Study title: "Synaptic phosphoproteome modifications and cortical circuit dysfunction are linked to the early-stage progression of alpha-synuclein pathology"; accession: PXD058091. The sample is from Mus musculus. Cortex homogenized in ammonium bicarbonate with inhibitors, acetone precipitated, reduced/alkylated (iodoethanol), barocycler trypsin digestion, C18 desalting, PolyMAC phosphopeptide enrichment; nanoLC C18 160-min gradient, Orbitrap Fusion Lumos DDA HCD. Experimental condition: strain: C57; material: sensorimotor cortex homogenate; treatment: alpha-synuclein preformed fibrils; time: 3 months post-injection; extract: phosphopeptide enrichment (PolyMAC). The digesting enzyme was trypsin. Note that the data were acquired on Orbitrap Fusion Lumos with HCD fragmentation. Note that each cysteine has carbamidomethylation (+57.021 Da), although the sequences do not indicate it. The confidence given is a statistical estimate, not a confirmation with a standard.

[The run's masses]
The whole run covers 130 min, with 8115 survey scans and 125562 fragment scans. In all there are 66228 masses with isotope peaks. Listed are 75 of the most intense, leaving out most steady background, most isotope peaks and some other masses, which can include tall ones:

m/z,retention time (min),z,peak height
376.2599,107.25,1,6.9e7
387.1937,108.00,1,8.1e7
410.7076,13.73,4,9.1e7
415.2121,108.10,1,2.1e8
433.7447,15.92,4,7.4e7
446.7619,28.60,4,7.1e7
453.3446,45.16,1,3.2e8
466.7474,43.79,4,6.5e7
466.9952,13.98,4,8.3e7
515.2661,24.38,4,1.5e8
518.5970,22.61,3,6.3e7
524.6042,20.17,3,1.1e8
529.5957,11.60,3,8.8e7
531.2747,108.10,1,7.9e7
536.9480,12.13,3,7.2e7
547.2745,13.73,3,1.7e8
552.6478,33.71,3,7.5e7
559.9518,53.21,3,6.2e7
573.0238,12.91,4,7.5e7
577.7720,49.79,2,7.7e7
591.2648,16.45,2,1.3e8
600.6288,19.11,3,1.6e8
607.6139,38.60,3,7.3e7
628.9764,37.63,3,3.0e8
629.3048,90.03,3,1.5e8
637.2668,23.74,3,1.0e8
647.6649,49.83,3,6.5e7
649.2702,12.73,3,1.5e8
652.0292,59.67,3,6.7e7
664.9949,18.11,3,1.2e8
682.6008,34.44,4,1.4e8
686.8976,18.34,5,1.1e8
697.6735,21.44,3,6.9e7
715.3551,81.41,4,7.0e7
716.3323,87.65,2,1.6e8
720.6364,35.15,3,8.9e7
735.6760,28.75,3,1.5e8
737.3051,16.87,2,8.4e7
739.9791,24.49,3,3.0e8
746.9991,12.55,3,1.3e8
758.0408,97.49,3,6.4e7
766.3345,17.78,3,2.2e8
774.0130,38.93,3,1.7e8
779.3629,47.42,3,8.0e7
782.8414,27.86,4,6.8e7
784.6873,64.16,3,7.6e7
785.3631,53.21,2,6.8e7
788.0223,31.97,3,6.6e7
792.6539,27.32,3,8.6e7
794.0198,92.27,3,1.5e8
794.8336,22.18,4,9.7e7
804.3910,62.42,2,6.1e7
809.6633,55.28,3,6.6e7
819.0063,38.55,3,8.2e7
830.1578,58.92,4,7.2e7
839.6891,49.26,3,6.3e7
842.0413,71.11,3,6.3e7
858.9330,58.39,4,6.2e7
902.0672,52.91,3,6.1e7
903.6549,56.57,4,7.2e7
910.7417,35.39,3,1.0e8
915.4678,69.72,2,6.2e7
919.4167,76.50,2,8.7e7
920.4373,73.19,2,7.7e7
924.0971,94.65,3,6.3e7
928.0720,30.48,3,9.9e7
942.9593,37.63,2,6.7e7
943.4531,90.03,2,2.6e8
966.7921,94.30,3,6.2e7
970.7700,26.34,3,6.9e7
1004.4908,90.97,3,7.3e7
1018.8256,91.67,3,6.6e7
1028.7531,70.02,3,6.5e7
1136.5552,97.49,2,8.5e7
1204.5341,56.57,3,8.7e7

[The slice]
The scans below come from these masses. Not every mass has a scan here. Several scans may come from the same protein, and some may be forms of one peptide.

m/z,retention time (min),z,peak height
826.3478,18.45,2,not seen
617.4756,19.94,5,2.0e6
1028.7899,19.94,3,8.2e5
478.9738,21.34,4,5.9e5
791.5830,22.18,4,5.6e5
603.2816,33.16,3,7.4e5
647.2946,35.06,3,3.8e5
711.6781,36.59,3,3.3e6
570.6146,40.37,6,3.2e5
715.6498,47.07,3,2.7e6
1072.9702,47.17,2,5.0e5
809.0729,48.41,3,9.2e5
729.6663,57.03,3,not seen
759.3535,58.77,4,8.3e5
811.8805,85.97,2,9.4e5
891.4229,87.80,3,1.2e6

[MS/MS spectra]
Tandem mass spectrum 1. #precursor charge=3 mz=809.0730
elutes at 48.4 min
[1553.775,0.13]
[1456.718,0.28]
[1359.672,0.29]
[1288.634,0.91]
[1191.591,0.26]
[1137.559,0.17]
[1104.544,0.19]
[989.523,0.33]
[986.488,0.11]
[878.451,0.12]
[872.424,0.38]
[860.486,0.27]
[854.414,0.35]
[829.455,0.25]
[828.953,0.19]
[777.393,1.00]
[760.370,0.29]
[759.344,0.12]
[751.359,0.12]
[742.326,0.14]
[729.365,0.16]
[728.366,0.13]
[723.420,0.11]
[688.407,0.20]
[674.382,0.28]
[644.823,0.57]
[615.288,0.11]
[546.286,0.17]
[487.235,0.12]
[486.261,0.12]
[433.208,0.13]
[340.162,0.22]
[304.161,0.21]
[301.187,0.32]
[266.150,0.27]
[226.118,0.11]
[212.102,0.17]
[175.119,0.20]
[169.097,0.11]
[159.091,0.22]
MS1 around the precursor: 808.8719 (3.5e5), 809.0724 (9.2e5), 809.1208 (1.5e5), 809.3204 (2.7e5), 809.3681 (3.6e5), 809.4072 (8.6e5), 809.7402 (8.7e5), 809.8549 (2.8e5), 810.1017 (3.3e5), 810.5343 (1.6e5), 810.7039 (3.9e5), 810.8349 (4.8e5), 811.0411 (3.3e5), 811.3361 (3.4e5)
What each peak is: 175.119 (y1) | 304.161 (y2) | 433.208 (y3) | 546.286 (y4) | 674.382 (y5) | 860.486 (y7) | 989.523 (y8) | 1104.544 (y9) | 1191.591 (y10) | 1288.634 (y11) | 644.823 (y11^2) | 1359.672 (y12) | 1456.718 (y13) | 1553.775 (y14) | 777.393 (y14^2) | 728.366 (b6) | 872.424 (b8) | 1137.559 (b11) | 486.261 (y8-18^2) | 854.414 (b8-18) | 169.097 (PA internal) | 212.102 (PN internal) | 266.150 (PPA internal) | 340.162 (PNQ internal) | 615.288 (PNQFQ internal)
Proposed sequence: IPNQFQGSPPAPSDESVKIEER 0.99
Protein: Heme-binding protein 1 (Hebp1, Q9R257)

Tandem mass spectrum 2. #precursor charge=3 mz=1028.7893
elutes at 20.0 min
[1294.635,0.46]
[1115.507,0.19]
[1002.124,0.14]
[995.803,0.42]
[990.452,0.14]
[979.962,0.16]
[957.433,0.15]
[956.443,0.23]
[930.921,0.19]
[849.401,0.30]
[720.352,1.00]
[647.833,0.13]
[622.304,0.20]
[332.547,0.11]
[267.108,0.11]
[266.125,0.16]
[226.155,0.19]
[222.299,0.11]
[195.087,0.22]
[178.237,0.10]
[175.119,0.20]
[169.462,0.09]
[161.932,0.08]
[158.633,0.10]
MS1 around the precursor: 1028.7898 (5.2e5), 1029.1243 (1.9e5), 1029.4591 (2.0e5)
What each peak is: 175.119 (y1) | 720.352 (y6) | 849.401 (y7) | 1115.507 (y9) | 622.304 (y10^2) | 956.443 (b9-98) | 995.803 (p-98^3) | 267.108 (EH internal)
Proposed sequence: S(ph)ASQERSLDEGVSVEGEKEHEPHSSHR with an M+1 precursor 0.20; else SASQERS(ph)LDEGVSVEGEKEHEPHSSHR with an M+1 precursor 0.20; else SAS(ph)QERSLDEGVSVEGEKEHEPHSSHR with an M+1 precursor 0.20
Localization is not certain.
Protein: Voltage-dependent R-type calcium channel subunit alpha-1E (Cacna1e, Q61290), if the peptide is right

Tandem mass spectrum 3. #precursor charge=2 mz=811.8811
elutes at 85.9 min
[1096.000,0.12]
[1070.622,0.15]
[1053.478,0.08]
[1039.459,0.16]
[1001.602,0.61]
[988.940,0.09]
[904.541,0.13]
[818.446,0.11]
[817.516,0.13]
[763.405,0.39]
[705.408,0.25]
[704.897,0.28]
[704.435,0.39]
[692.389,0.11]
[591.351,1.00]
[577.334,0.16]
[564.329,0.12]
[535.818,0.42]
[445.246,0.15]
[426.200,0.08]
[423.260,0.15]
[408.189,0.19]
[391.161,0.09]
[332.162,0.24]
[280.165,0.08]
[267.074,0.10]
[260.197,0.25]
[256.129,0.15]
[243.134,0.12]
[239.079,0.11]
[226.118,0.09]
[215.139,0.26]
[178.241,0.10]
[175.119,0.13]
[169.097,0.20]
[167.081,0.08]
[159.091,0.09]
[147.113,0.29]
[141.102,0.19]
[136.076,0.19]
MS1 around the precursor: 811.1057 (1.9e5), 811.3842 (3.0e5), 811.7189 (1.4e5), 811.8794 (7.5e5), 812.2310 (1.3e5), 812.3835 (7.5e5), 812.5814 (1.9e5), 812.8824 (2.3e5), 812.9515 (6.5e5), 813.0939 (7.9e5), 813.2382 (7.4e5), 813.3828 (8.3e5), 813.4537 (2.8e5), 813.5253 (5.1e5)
What each peak is: 147.113 (y1) | 260.197 (y2) | 423.260 (y3) | 591.351 (y5) | 704.435 (y6) | 817.516 (y7) | 904.541 (y8) | 1001.602 (y9) | 267.074 (b2) | 1070.622 (y10-98) | 535.818 (y10-98^2) | 169.097 (b2-98) | 256.129 (b3-98) | 239.079 (a2) | 332.162 (PAY internal) | 445.246 (LPAY internal) | 136.076 (imm Y)
Proposed sequence: S(ph)VSTS(ph)PSILPAYLK 0.95
Protein: G protein-regulated inducer of neurite outgrowth 3 (Gprin3, Q8BWS5)

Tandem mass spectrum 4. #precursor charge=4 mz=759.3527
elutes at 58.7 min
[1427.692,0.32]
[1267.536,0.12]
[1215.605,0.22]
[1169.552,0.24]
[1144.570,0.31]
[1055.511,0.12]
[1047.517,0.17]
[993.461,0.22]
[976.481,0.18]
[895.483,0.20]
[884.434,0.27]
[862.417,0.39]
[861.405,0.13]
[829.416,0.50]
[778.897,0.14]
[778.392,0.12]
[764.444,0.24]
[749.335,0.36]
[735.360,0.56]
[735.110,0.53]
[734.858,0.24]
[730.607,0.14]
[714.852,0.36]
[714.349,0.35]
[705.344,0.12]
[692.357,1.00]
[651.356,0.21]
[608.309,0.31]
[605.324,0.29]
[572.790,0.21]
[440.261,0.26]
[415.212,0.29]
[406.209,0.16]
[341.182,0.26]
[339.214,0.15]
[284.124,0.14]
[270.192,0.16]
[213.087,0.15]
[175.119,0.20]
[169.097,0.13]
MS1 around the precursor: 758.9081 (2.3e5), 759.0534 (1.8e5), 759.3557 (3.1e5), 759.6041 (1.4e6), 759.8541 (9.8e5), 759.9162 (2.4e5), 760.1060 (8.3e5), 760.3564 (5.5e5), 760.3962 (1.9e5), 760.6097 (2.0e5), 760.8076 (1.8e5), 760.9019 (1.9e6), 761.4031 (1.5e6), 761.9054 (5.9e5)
What each peak is: 175.119 (y1) | 605.324 (y5) | 692.357 (y6) | 829.416 (y7) | 415.212 (y7^2) | 976.481 (y8) | 1047.517 (y9) | 1144.570 (y10) | 572.790 (y10^2) | 1215.605 (y11) | 608.309 (y11^2) | 1427.692 (y13) | 714.349 (y13^2) | 778.392 (y14^2) | 884.434 (y16^2) | 270.192 (b2) | 749.335 (b6) | 862.417 (b7) | 993.461 (b8) | 1267.536 (b10) | 406.209 (y7-18^2) | 705.344 (y13-18^2) | 339.214 (b3-98) | 440.261 (b4-98) | 651.356 (b6-98) | 764.444 (b7-98) | 895.483 (b8-98) | 1055.511 (b9-98) | 1169.552 (b10-98) | 861.405 (b15-98^2) | 734.858 (p-98^4) | 169.097 (AP internal) | 213.087 (PD internal) | 284.124 (PDA internal) | 341.182 (PDK internal) | 714.852 (y13^2 isotope) | 735.110 (p-98^4 isotope) | 735.360 (p-98^4 2nd isotope) | 778.897 (y14^2 isotope)
Proposed sequence: RLS(ph)TPNLMCNPDKPDAPAFHSSTLER 0.60; else RLST(ph)PNLMCNPDKPDAPAFHSSTLER 0.40
Localization is not certain.
Protein: Angiomotin (Amot, Q8VHG2)

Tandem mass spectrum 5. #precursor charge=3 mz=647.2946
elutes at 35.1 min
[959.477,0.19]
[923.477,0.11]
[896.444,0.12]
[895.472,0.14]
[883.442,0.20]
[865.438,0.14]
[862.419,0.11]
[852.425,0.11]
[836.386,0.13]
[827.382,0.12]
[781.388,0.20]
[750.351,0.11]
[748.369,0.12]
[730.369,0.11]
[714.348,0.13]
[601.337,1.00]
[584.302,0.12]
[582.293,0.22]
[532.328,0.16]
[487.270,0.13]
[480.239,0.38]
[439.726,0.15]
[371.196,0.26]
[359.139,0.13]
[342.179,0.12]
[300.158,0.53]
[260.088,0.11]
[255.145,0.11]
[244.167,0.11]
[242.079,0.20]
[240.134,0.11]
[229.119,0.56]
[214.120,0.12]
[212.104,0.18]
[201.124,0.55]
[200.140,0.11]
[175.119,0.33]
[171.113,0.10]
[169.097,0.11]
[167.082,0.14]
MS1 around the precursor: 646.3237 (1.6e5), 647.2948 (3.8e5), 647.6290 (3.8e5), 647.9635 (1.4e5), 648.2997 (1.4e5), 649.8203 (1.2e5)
What each peak is: 175.119 (y1) | 601.337 (y5) | 748.369 (y6) | 862.419 (y7) | 959.477 (y8) | 480.239 (y8^2) | 200.140 (b2) | 584.302 (y5-17) | 730.369 (y6-18) | 895.472 (y8-64) | 883.442 (b9-98) | 359.139 (PNM(ox) internal)
Proposed sequence: AKEVS(ph)PMSAPNM(ox)PSIER 0.80; else AKEVSPMS(ph)APNM(ox)PSIER 0.10
Localization is not certain.
Protein: Voltage-dependent R-type calcium channel subunit alpha-1E (Cacna1e, Q61290)

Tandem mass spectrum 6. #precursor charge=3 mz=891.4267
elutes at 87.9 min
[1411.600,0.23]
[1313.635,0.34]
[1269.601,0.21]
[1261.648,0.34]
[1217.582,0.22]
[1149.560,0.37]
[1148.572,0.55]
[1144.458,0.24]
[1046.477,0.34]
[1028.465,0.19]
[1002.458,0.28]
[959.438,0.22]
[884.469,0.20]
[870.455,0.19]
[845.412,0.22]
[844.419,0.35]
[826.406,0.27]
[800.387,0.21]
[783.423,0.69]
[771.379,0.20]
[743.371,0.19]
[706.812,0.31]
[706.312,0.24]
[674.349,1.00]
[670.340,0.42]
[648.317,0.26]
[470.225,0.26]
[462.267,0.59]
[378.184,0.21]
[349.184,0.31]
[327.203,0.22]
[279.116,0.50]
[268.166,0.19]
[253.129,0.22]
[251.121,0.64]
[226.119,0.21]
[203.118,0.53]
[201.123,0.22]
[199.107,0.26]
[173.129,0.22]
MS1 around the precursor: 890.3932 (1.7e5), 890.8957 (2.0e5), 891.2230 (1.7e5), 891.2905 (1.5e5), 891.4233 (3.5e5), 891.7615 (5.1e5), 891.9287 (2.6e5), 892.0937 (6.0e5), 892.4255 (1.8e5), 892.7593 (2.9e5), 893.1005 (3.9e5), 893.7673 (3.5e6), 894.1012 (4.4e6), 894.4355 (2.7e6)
What each peak is: 349.184 (y3) | 462.267 (y4) | 674.349 (y6) | 1144.458 (y10) | 1411.600 (y13) | 706.312 (y13^2) | 279.116 (b2) | 378.184 (b3) | 1148.572 (b10) | 1261.648 (b11) | 743.371 (y7-98) | 844.419 (y8-98) | 959.438 (y9-98) | 1046.477 (y10-98) | 1313.635 (y13-98) | 771.379 (y15-98^2) | 251.121 (a2) | 173.129 (VT-28 internal) | 199.107 (TP internal) | 201.123 (VT internal) | 268.166 (IPG internal) | 327.203 (PTK internal) | 470.225 (PGLSD internal) | 670.340 (PTKIDD internal) | 706.812 (y13^2 isotope)
Proposed sequence: FMVTPTKIDDIPGLSDTS(ph)PDLSSR 0.98
Protein: Solute carrier family 12 member 6 (Slc12a6, Q924N4)

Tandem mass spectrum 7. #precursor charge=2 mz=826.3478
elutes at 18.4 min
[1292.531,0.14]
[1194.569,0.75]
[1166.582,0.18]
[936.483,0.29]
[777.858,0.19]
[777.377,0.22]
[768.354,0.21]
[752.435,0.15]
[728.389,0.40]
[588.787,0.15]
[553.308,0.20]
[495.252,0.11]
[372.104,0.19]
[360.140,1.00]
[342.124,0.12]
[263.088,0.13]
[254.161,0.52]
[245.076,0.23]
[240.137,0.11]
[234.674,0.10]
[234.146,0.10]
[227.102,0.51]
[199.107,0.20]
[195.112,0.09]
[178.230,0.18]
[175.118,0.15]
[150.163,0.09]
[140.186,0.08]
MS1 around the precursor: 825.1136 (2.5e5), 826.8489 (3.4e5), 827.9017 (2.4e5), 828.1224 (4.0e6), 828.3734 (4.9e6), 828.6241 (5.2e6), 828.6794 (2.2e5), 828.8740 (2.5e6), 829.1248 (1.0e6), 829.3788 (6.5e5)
What each peak is: 263.088 (y2) | 360.140 (y3) | 254.161 (b2) | 553.308 (b5) | 752.435 (b7) | 245.076 (y2-18) | 342.124 (y3-18) | 936.483 (b9-98) | 1194.569 (b11-98) | 199.107 (EP-28 internal) | 227.102 (EP internal)
Proposed sequence: RPGLEKAS(ph)DEEPED 0.90
Protein: DIS3-like exonuclease 2 (Dis3l2, Q8CI75)

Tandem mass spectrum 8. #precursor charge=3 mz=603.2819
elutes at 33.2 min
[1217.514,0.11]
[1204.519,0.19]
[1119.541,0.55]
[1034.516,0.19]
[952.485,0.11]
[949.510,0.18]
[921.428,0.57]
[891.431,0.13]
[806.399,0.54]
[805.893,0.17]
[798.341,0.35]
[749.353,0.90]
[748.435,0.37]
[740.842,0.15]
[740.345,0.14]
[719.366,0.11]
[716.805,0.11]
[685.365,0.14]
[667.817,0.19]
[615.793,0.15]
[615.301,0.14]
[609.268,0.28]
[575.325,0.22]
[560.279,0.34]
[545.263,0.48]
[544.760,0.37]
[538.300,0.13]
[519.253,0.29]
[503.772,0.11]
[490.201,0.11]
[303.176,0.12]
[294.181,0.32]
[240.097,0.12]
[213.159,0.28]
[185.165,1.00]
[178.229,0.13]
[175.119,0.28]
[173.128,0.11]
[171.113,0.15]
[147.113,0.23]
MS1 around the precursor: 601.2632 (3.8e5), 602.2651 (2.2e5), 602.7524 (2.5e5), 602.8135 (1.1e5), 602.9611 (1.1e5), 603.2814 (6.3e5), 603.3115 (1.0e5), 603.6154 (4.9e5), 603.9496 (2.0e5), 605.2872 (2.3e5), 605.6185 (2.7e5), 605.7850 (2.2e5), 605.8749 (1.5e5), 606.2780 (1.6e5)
What each peak is: 147.113 (y1) | 294.181 (y2) | 1217.514 (y10) | 609.268 (y10^2) | 716.805 (y12^2) | 798.341 (y13^2) | 213.159 (b2) | 1119.541 (y10-98) | 560.279 (y10-98^2) | 667.817 (y12-98^2) | 749.353 (y13-98^2) | 805.893 (y14-98^2) | 185.165 (a2)
Proposed sequence: VIYSQPSTRS(ph)EGEFK 0.45; else VIYSQPS(ph)TRSEGEFK 0.25; else VIYSQPST(ph)RSEGEFK 0.15
Localization is not certain.
Protein: Junctional adhesion molecule A (F11r, O88792)
Probable co-eluting peptide: GIIDSTVSEQR, charge 2, m/z 602.81; its peaks: 171.113 (b2) | 175.119 (y1) | 303.176 (y2) | 519.253 (y4) | 719.366 (y6) | 806.399 (y7) | 921.428 (y8) | 1034.516 (y9)

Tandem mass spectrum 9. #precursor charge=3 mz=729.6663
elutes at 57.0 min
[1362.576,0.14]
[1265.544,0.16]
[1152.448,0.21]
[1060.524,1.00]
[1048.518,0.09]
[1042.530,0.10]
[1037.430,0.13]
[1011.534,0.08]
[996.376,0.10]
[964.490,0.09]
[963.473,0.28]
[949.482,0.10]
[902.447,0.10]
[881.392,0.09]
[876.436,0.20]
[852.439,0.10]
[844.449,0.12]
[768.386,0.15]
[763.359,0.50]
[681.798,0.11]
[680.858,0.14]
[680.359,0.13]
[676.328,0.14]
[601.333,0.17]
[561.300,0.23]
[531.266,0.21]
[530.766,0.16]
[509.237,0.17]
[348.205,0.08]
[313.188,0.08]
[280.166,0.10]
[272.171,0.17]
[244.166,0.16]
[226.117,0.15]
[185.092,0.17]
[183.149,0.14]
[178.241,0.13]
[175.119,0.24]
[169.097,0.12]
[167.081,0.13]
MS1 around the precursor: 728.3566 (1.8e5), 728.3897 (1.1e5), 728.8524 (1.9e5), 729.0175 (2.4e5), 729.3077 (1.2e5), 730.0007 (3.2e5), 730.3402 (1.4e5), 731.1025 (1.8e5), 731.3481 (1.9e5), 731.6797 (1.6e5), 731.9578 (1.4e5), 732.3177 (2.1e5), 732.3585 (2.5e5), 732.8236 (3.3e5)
What each peak is: 175.119 (y1) | 272.171 (y2) | 561.300 (y5) | 676.328 (y6) | 763.359 (y7) | 876.436 (y8) | 963.473 (y9) | 1060.524 (y10) | 530.766 (y10^2) | 167.081 (PS-18 internal) | 185.092 (PS internal) | 531.266 (y10^2 isotope)
Proposed sequence: QGTGS(ph)LSESSIPSISDTSTPR 0.35; else QGTGSLS(ph)ESSIPSISDTSTPR 0.25; else QGT(ph)GSLSESSIPSISDTSTPR 0.15; else QGTGSLSES(ph)SIPSISDTSTPR 0.10
Localization is not certain.
Protein: Voltage-dependent R-type calcium channel subunit alpha-1E (Cacna1e, Q61290), if the peptide is right

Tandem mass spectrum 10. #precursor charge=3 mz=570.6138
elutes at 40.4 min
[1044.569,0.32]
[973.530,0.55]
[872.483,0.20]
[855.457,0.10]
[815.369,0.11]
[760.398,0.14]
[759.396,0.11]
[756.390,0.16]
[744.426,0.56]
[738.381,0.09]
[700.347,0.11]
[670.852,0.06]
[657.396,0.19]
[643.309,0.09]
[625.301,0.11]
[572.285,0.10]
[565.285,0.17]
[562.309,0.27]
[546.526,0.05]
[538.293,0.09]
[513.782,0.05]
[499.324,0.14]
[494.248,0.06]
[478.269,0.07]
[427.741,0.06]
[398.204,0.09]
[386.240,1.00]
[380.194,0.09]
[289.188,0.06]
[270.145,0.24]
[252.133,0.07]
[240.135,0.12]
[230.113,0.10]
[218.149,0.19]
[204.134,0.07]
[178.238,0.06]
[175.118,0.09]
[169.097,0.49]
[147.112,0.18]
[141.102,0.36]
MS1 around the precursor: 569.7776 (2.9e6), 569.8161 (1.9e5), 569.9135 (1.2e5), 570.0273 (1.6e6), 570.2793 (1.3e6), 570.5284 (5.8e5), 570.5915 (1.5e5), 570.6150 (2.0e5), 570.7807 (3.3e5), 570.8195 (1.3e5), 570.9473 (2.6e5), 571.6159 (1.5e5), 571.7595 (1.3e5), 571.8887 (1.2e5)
What each peak is: 175.118 (y1) | 572.285 (y4) | 643.309 (y5) | 700.347 (y6) | 815.369 (y7) | 625.301 (y5-18) | 670.852 (y12-98^2)
Proposed sequence: ASIKS(ph)TKVDGASYFR 0.55; else ASIKST(ph)KVDGASYFR 0.30; else AS(ph)IKSTKVDGASYFR 0.05
Localization is not certain.
Protein: Voltage-dependent R-type calcium channel subunit alpha-1E (Cacna1e, Q61290)

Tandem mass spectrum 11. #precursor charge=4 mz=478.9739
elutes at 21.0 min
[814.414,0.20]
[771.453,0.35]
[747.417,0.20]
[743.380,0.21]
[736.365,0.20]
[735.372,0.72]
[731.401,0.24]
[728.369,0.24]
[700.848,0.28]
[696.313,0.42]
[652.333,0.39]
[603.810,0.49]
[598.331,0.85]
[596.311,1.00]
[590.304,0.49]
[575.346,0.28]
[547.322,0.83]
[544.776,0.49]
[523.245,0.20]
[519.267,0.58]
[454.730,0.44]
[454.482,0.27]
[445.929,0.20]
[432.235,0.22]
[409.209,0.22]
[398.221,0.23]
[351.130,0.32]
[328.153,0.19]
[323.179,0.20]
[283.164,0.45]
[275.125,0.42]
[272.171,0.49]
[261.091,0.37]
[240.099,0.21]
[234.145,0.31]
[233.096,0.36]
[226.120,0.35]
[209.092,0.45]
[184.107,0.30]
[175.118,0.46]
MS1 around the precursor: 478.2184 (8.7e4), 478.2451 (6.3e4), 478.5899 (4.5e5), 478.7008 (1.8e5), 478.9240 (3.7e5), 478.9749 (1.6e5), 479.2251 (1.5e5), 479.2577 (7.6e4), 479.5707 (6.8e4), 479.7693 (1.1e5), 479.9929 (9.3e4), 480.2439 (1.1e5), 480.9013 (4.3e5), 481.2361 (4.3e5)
What each peak is: 175.118 (y1) | 432.235 (y3) | 519.267 (y4) | 590.304 (y5) | 603.810 (y10^2) | 652.333 (y11^2) | 523.245 (y13^3) | 275.125 (b2) | 735.372 (y13-98^2) | 328.153 (b3-18) | 544.776 (b10-98^2) | 454.482 (p-98^4) | 454.730 (p-98^4 isotope)
Proposed sequence: HHAPS(ph)PPRPEHASWAR 0.99
Protein: FHF complex subunit HOOK-interacting protein 1B (Fhip1b, Q3U2I3)

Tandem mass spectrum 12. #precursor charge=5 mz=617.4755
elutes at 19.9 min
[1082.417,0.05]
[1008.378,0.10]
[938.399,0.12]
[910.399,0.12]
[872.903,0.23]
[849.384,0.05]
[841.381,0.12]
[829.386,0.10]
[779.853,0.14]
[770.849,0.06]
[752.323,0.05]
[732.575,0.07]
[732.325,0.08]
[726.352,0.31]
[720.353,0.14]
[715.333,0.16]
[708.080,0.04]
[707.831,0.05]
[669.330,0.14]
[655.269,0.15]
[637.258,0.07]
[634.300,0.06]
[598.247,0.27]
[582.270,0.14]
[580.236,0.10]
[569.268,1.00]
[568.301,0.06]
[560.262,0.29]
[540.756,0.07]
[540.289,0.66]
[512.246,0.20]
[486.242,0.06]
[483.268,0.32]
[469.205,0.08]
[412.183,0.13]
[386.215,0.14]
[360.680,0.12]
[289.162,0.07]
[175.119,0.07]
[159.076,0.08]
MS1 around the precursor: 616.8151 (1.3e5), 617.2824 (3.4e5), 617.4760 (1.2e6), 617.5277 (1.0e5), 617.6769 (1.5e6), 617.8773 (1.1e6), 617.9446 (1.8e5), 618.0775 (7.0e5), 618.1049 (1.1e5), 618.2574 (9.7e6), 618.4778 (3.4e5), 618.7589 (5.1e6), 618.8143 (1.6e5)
What each peak is: 175.119 (y1) | 486.242 (y4) | 720.353 (y6) | 360.680 (y6^2) | 715.333 (y12^2) | 779.853 (y13^2) | 829.386 (y14^2) | 872.903 (y15^2) | 582.270 (y15^3) | 634.300 (y17^3) | 159.076 (b2) | 770.849 (y13-18^2)
Proposed sequence: SAS(ph)QERSLDEGVSVEGEKEHEPHSSHR 0.45; else SASQERS(ph)LDEGVSVEGEKEHEPHSSHR 0.40
Localization is not certain.
Protein: Voltage-dependent R-type calcium channel subunit alpha-1E (Cacna1e, Q61290)

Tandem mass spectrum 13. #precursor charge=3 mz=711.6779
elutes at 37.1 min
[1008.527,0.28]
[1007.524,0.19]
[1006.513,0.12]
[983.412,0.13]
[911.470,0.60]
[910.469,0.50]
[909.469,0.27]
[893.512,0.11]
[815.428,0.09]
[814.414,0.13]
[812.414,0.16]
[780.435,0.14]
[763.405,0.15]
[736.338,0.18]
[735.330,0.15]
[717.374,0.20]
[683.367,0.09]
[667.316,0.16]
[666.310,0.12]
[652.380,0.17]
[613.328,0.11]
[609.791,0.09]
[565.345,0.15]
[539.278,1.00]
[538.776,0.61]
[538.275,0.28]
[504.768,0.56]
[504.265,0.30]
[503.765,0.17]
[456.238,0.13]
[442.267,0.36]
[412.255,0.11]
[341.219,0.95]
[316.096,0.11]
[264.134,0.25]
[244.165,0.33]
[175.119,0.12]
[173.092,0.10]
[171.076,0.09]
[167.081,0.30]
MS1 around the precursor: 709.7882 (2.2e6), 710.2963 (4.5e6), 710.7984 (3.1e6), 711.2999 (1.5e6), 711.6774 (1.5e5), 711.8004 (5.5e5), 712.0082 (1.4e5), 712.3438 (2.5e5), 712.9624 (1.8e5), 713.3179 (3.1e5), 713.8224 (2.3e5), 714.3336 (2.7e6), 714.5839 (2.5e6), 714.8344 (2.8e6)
What each peak is: 565.345 (y5) | 652.380 (y6) | 780.435 (y7) | 893.512 (y8) | 763.405 (y7-17)
Proposed sequence: S(ph)RPSSDLNNSTLQSPAHLK with an M+1 precursor 0.25; else SRPSS(ph)DLNNSTLQSPAHLK with an M+1 precursor 0.10; else SRPS(ph)SDLNNSTLQSPAHLK with an M+1 precursor 0.10; else SRPSSDLNNS(ph)TLQSPAHLK with an M+1 precursor 0.10
Localization is not certain.
Protein: Serine/threonine-protein kinase MARK1 (Mark1, Q8VHJ5), if the peptide is right

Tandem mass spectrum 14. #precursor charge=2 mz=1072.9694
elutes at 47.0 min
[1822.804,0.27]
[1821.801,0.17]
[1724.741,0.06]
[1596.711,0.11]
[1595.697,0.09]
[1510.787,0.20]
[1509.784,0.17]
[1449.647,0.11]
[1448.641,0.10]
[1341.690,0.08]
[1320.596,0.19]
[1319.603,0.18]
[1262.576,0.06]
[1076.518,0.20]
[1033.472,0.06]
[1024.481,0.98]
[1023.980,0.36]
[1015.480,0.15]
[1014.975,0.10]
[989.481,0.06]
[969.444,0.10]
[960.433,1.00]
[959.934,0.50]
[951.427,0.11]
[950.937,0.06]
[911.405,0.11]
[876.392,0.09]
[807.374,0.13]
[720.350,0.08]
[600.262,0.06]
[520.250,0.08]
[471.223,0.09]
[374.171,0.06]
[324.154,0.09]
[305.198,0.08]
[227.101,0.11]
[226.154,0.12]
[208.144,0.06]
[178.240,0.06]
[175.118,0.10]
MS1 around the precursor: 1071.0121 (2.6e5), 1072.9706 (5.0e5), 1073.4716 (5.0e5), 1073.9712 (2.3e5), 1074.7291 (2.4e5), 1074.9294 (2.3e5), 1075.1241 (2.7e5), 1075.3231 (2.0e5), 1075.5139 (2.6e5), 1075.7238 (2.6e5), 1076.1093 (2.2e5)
What each peak is: 175.118 (y1) | 720.350 (y6) | 807.374 (y7) | 226.154 (b2) | 876.392 (y8-98) | 989.481 (y9-98) | 1076.518 (y10-98) | 1262.576 (y12-98) | 1319.603 (y13-98) | 1448.641 (y14-98) | 1595.697 (y15-98) | 1724.741 (y16-98) | 1821.801 (y17-98) | 911.405 (y17-98^2) | 959.934 (y18-98^2) | 208.144 (b2-18) | 305.198 (b3-18) | 1023.980 (p-98^2) | 324.154 (PPE internal) | 374.171 (PEF internal) | 471.223 (PPEF internal) | 600.262 (PPEFE internal) | 960.433 (y18-98^2 isotope) | 1320.596 (y13-98 isotope) | 1449.647 (y14-98 isotope) | 1596.711 (y15-98 isotope) | 1822.804 (y17-98 isotope)
Proposed sequence: KPPEFEGGESLS(ph)SGSLCQR 0.95
Protein: Serine/threonine-protein kinase MARK1 (Mark1, Q8VHJ5)

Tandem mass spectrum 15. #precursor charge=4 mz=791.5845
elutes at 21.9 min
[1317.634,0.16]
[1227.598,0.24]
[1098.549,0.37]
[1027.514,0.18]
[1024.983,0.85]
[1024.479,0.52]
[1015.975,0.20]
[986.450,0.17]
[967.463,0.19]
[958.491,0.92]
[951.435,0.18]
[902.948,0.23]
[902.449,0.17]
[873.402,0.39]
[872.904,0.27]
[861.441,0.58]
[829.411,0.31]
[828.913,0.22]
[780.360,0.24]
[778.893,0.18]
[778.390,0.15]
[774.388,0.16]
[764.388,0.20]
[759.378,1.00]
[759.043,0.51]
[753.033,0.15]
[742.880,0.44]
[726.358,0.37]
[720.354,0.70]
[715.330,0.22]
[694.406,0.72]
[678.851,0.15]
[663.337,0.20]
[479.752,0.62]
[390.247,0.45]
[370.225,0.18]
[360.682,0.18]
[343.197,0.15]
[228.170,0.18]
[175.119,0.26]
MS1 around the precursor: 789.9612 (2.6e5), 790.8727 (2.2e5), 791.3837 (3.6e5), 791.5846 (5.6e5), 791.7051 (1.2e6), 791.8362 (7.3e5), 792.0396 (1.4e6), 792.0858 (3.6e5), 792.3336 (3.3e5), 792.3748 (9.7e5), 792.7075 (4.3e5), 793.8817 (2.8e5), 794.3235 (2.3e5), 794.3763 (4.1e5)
What each peak is: 175.119 (y1) | 720.354 (y6) | 360.682 (y6^2) | 986.450 (y8) | 715.330 (y12^2) | 872.904 (y15^2) | 873.402 (y15^2 isotope)
Proposed sequence: S(ph)AS(ph)QERSLDEGVSVEGEKEHEPHSSHR 0.25; else S(ph)ASQERS(ph)LDEGVSVEGEKEHEPHSSHR 0.20; else SAS(ph)QERS(ph)LDEGVSVEGEKEHEPHSSHR 0.10
Localization is not certain.
Protein: Voltage-dependent R-type calcium channel subunit alpha-1E (Cacna1e, Q61290), if the peptide is right

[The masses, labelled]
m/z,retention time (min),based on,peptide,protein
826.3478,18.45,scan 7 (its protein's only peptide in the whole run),RPGLEKAS(ph)DEEPED,Dis3l2 (rests on one peptide)
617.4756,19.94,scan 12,SAS(ph)QERSLDEGVSVEGEKEHEPHSSHR (site uncertain),Cacna1e
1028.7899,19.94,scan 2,S(ph)ASQERSLDEGVSVEGEKEHEPHSSHR with an M+1 precursor (only a guess),"Cacna1e, if the peptide is right"
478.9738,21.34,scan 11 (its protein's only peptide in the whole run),HHAPS(ph)PPRPEHASWAR,Fhip1b (rests on one peptide)
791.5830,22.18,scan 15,S(ph)AS(ph)QERSLDEGVSVEGEKEHEPHSSHR (only a guess),"Cacna1e, if the peptide is right"
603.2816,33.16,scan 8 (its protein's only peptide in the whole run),VIYSQPSTRS(ph)EGEFK (site uncertain),F11r (rests on one peptide)
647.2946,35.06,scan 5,AKEVS(ph)PMSAPNM(ox)PSIER (site uncertain),Cacna1e
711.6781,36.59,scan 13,S(ph)RPSSDLNNSTLQSPAHLK with an M+1 precursor (only a guess),"Mark1, if the peptide is right"
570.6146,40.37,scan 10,ASIKS(ph)TKVDGASYFR (site uncertain),Cacna1e
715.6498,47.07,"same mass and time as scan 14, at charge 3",KPPEFEGGESLS(ph)SGSLCQR,Mark1
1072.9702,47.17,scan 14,KPPEFEGGESLS(ph)SGSLCQR,Mark1
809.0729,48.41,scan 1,IPNQFQGSPPAPSDESVKIEER,Hebp1
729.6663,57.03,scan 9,QGTGS(ph)LSESSIPSISDTSTPR (only a guess),"Cacna1e, if the peptide is right"
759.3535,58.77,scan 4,RLS(ph)TPNLMCNPDKPDAPAFHSSTLER (site uncertain),Amot
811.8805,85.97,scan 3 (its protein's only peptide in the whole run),S(ph)VSTS(ph)PSILPAYLK,Gprin3 (rests on one peptide)
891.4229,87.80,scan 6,FMVTPTKIDDIPGLSDTS(ph)PDLSSR,Slc12a6

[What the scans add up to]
- Scans 5, 10 and 12: 3 peptides of Voltage-dependent R-type calcium channel subunit alpha-1E (Cacna1e, Q61290). These scans cover residues 446-460, 733-749 and 942-968 of its 2272 residues. Scans 2, 9 and 15 may belong here too.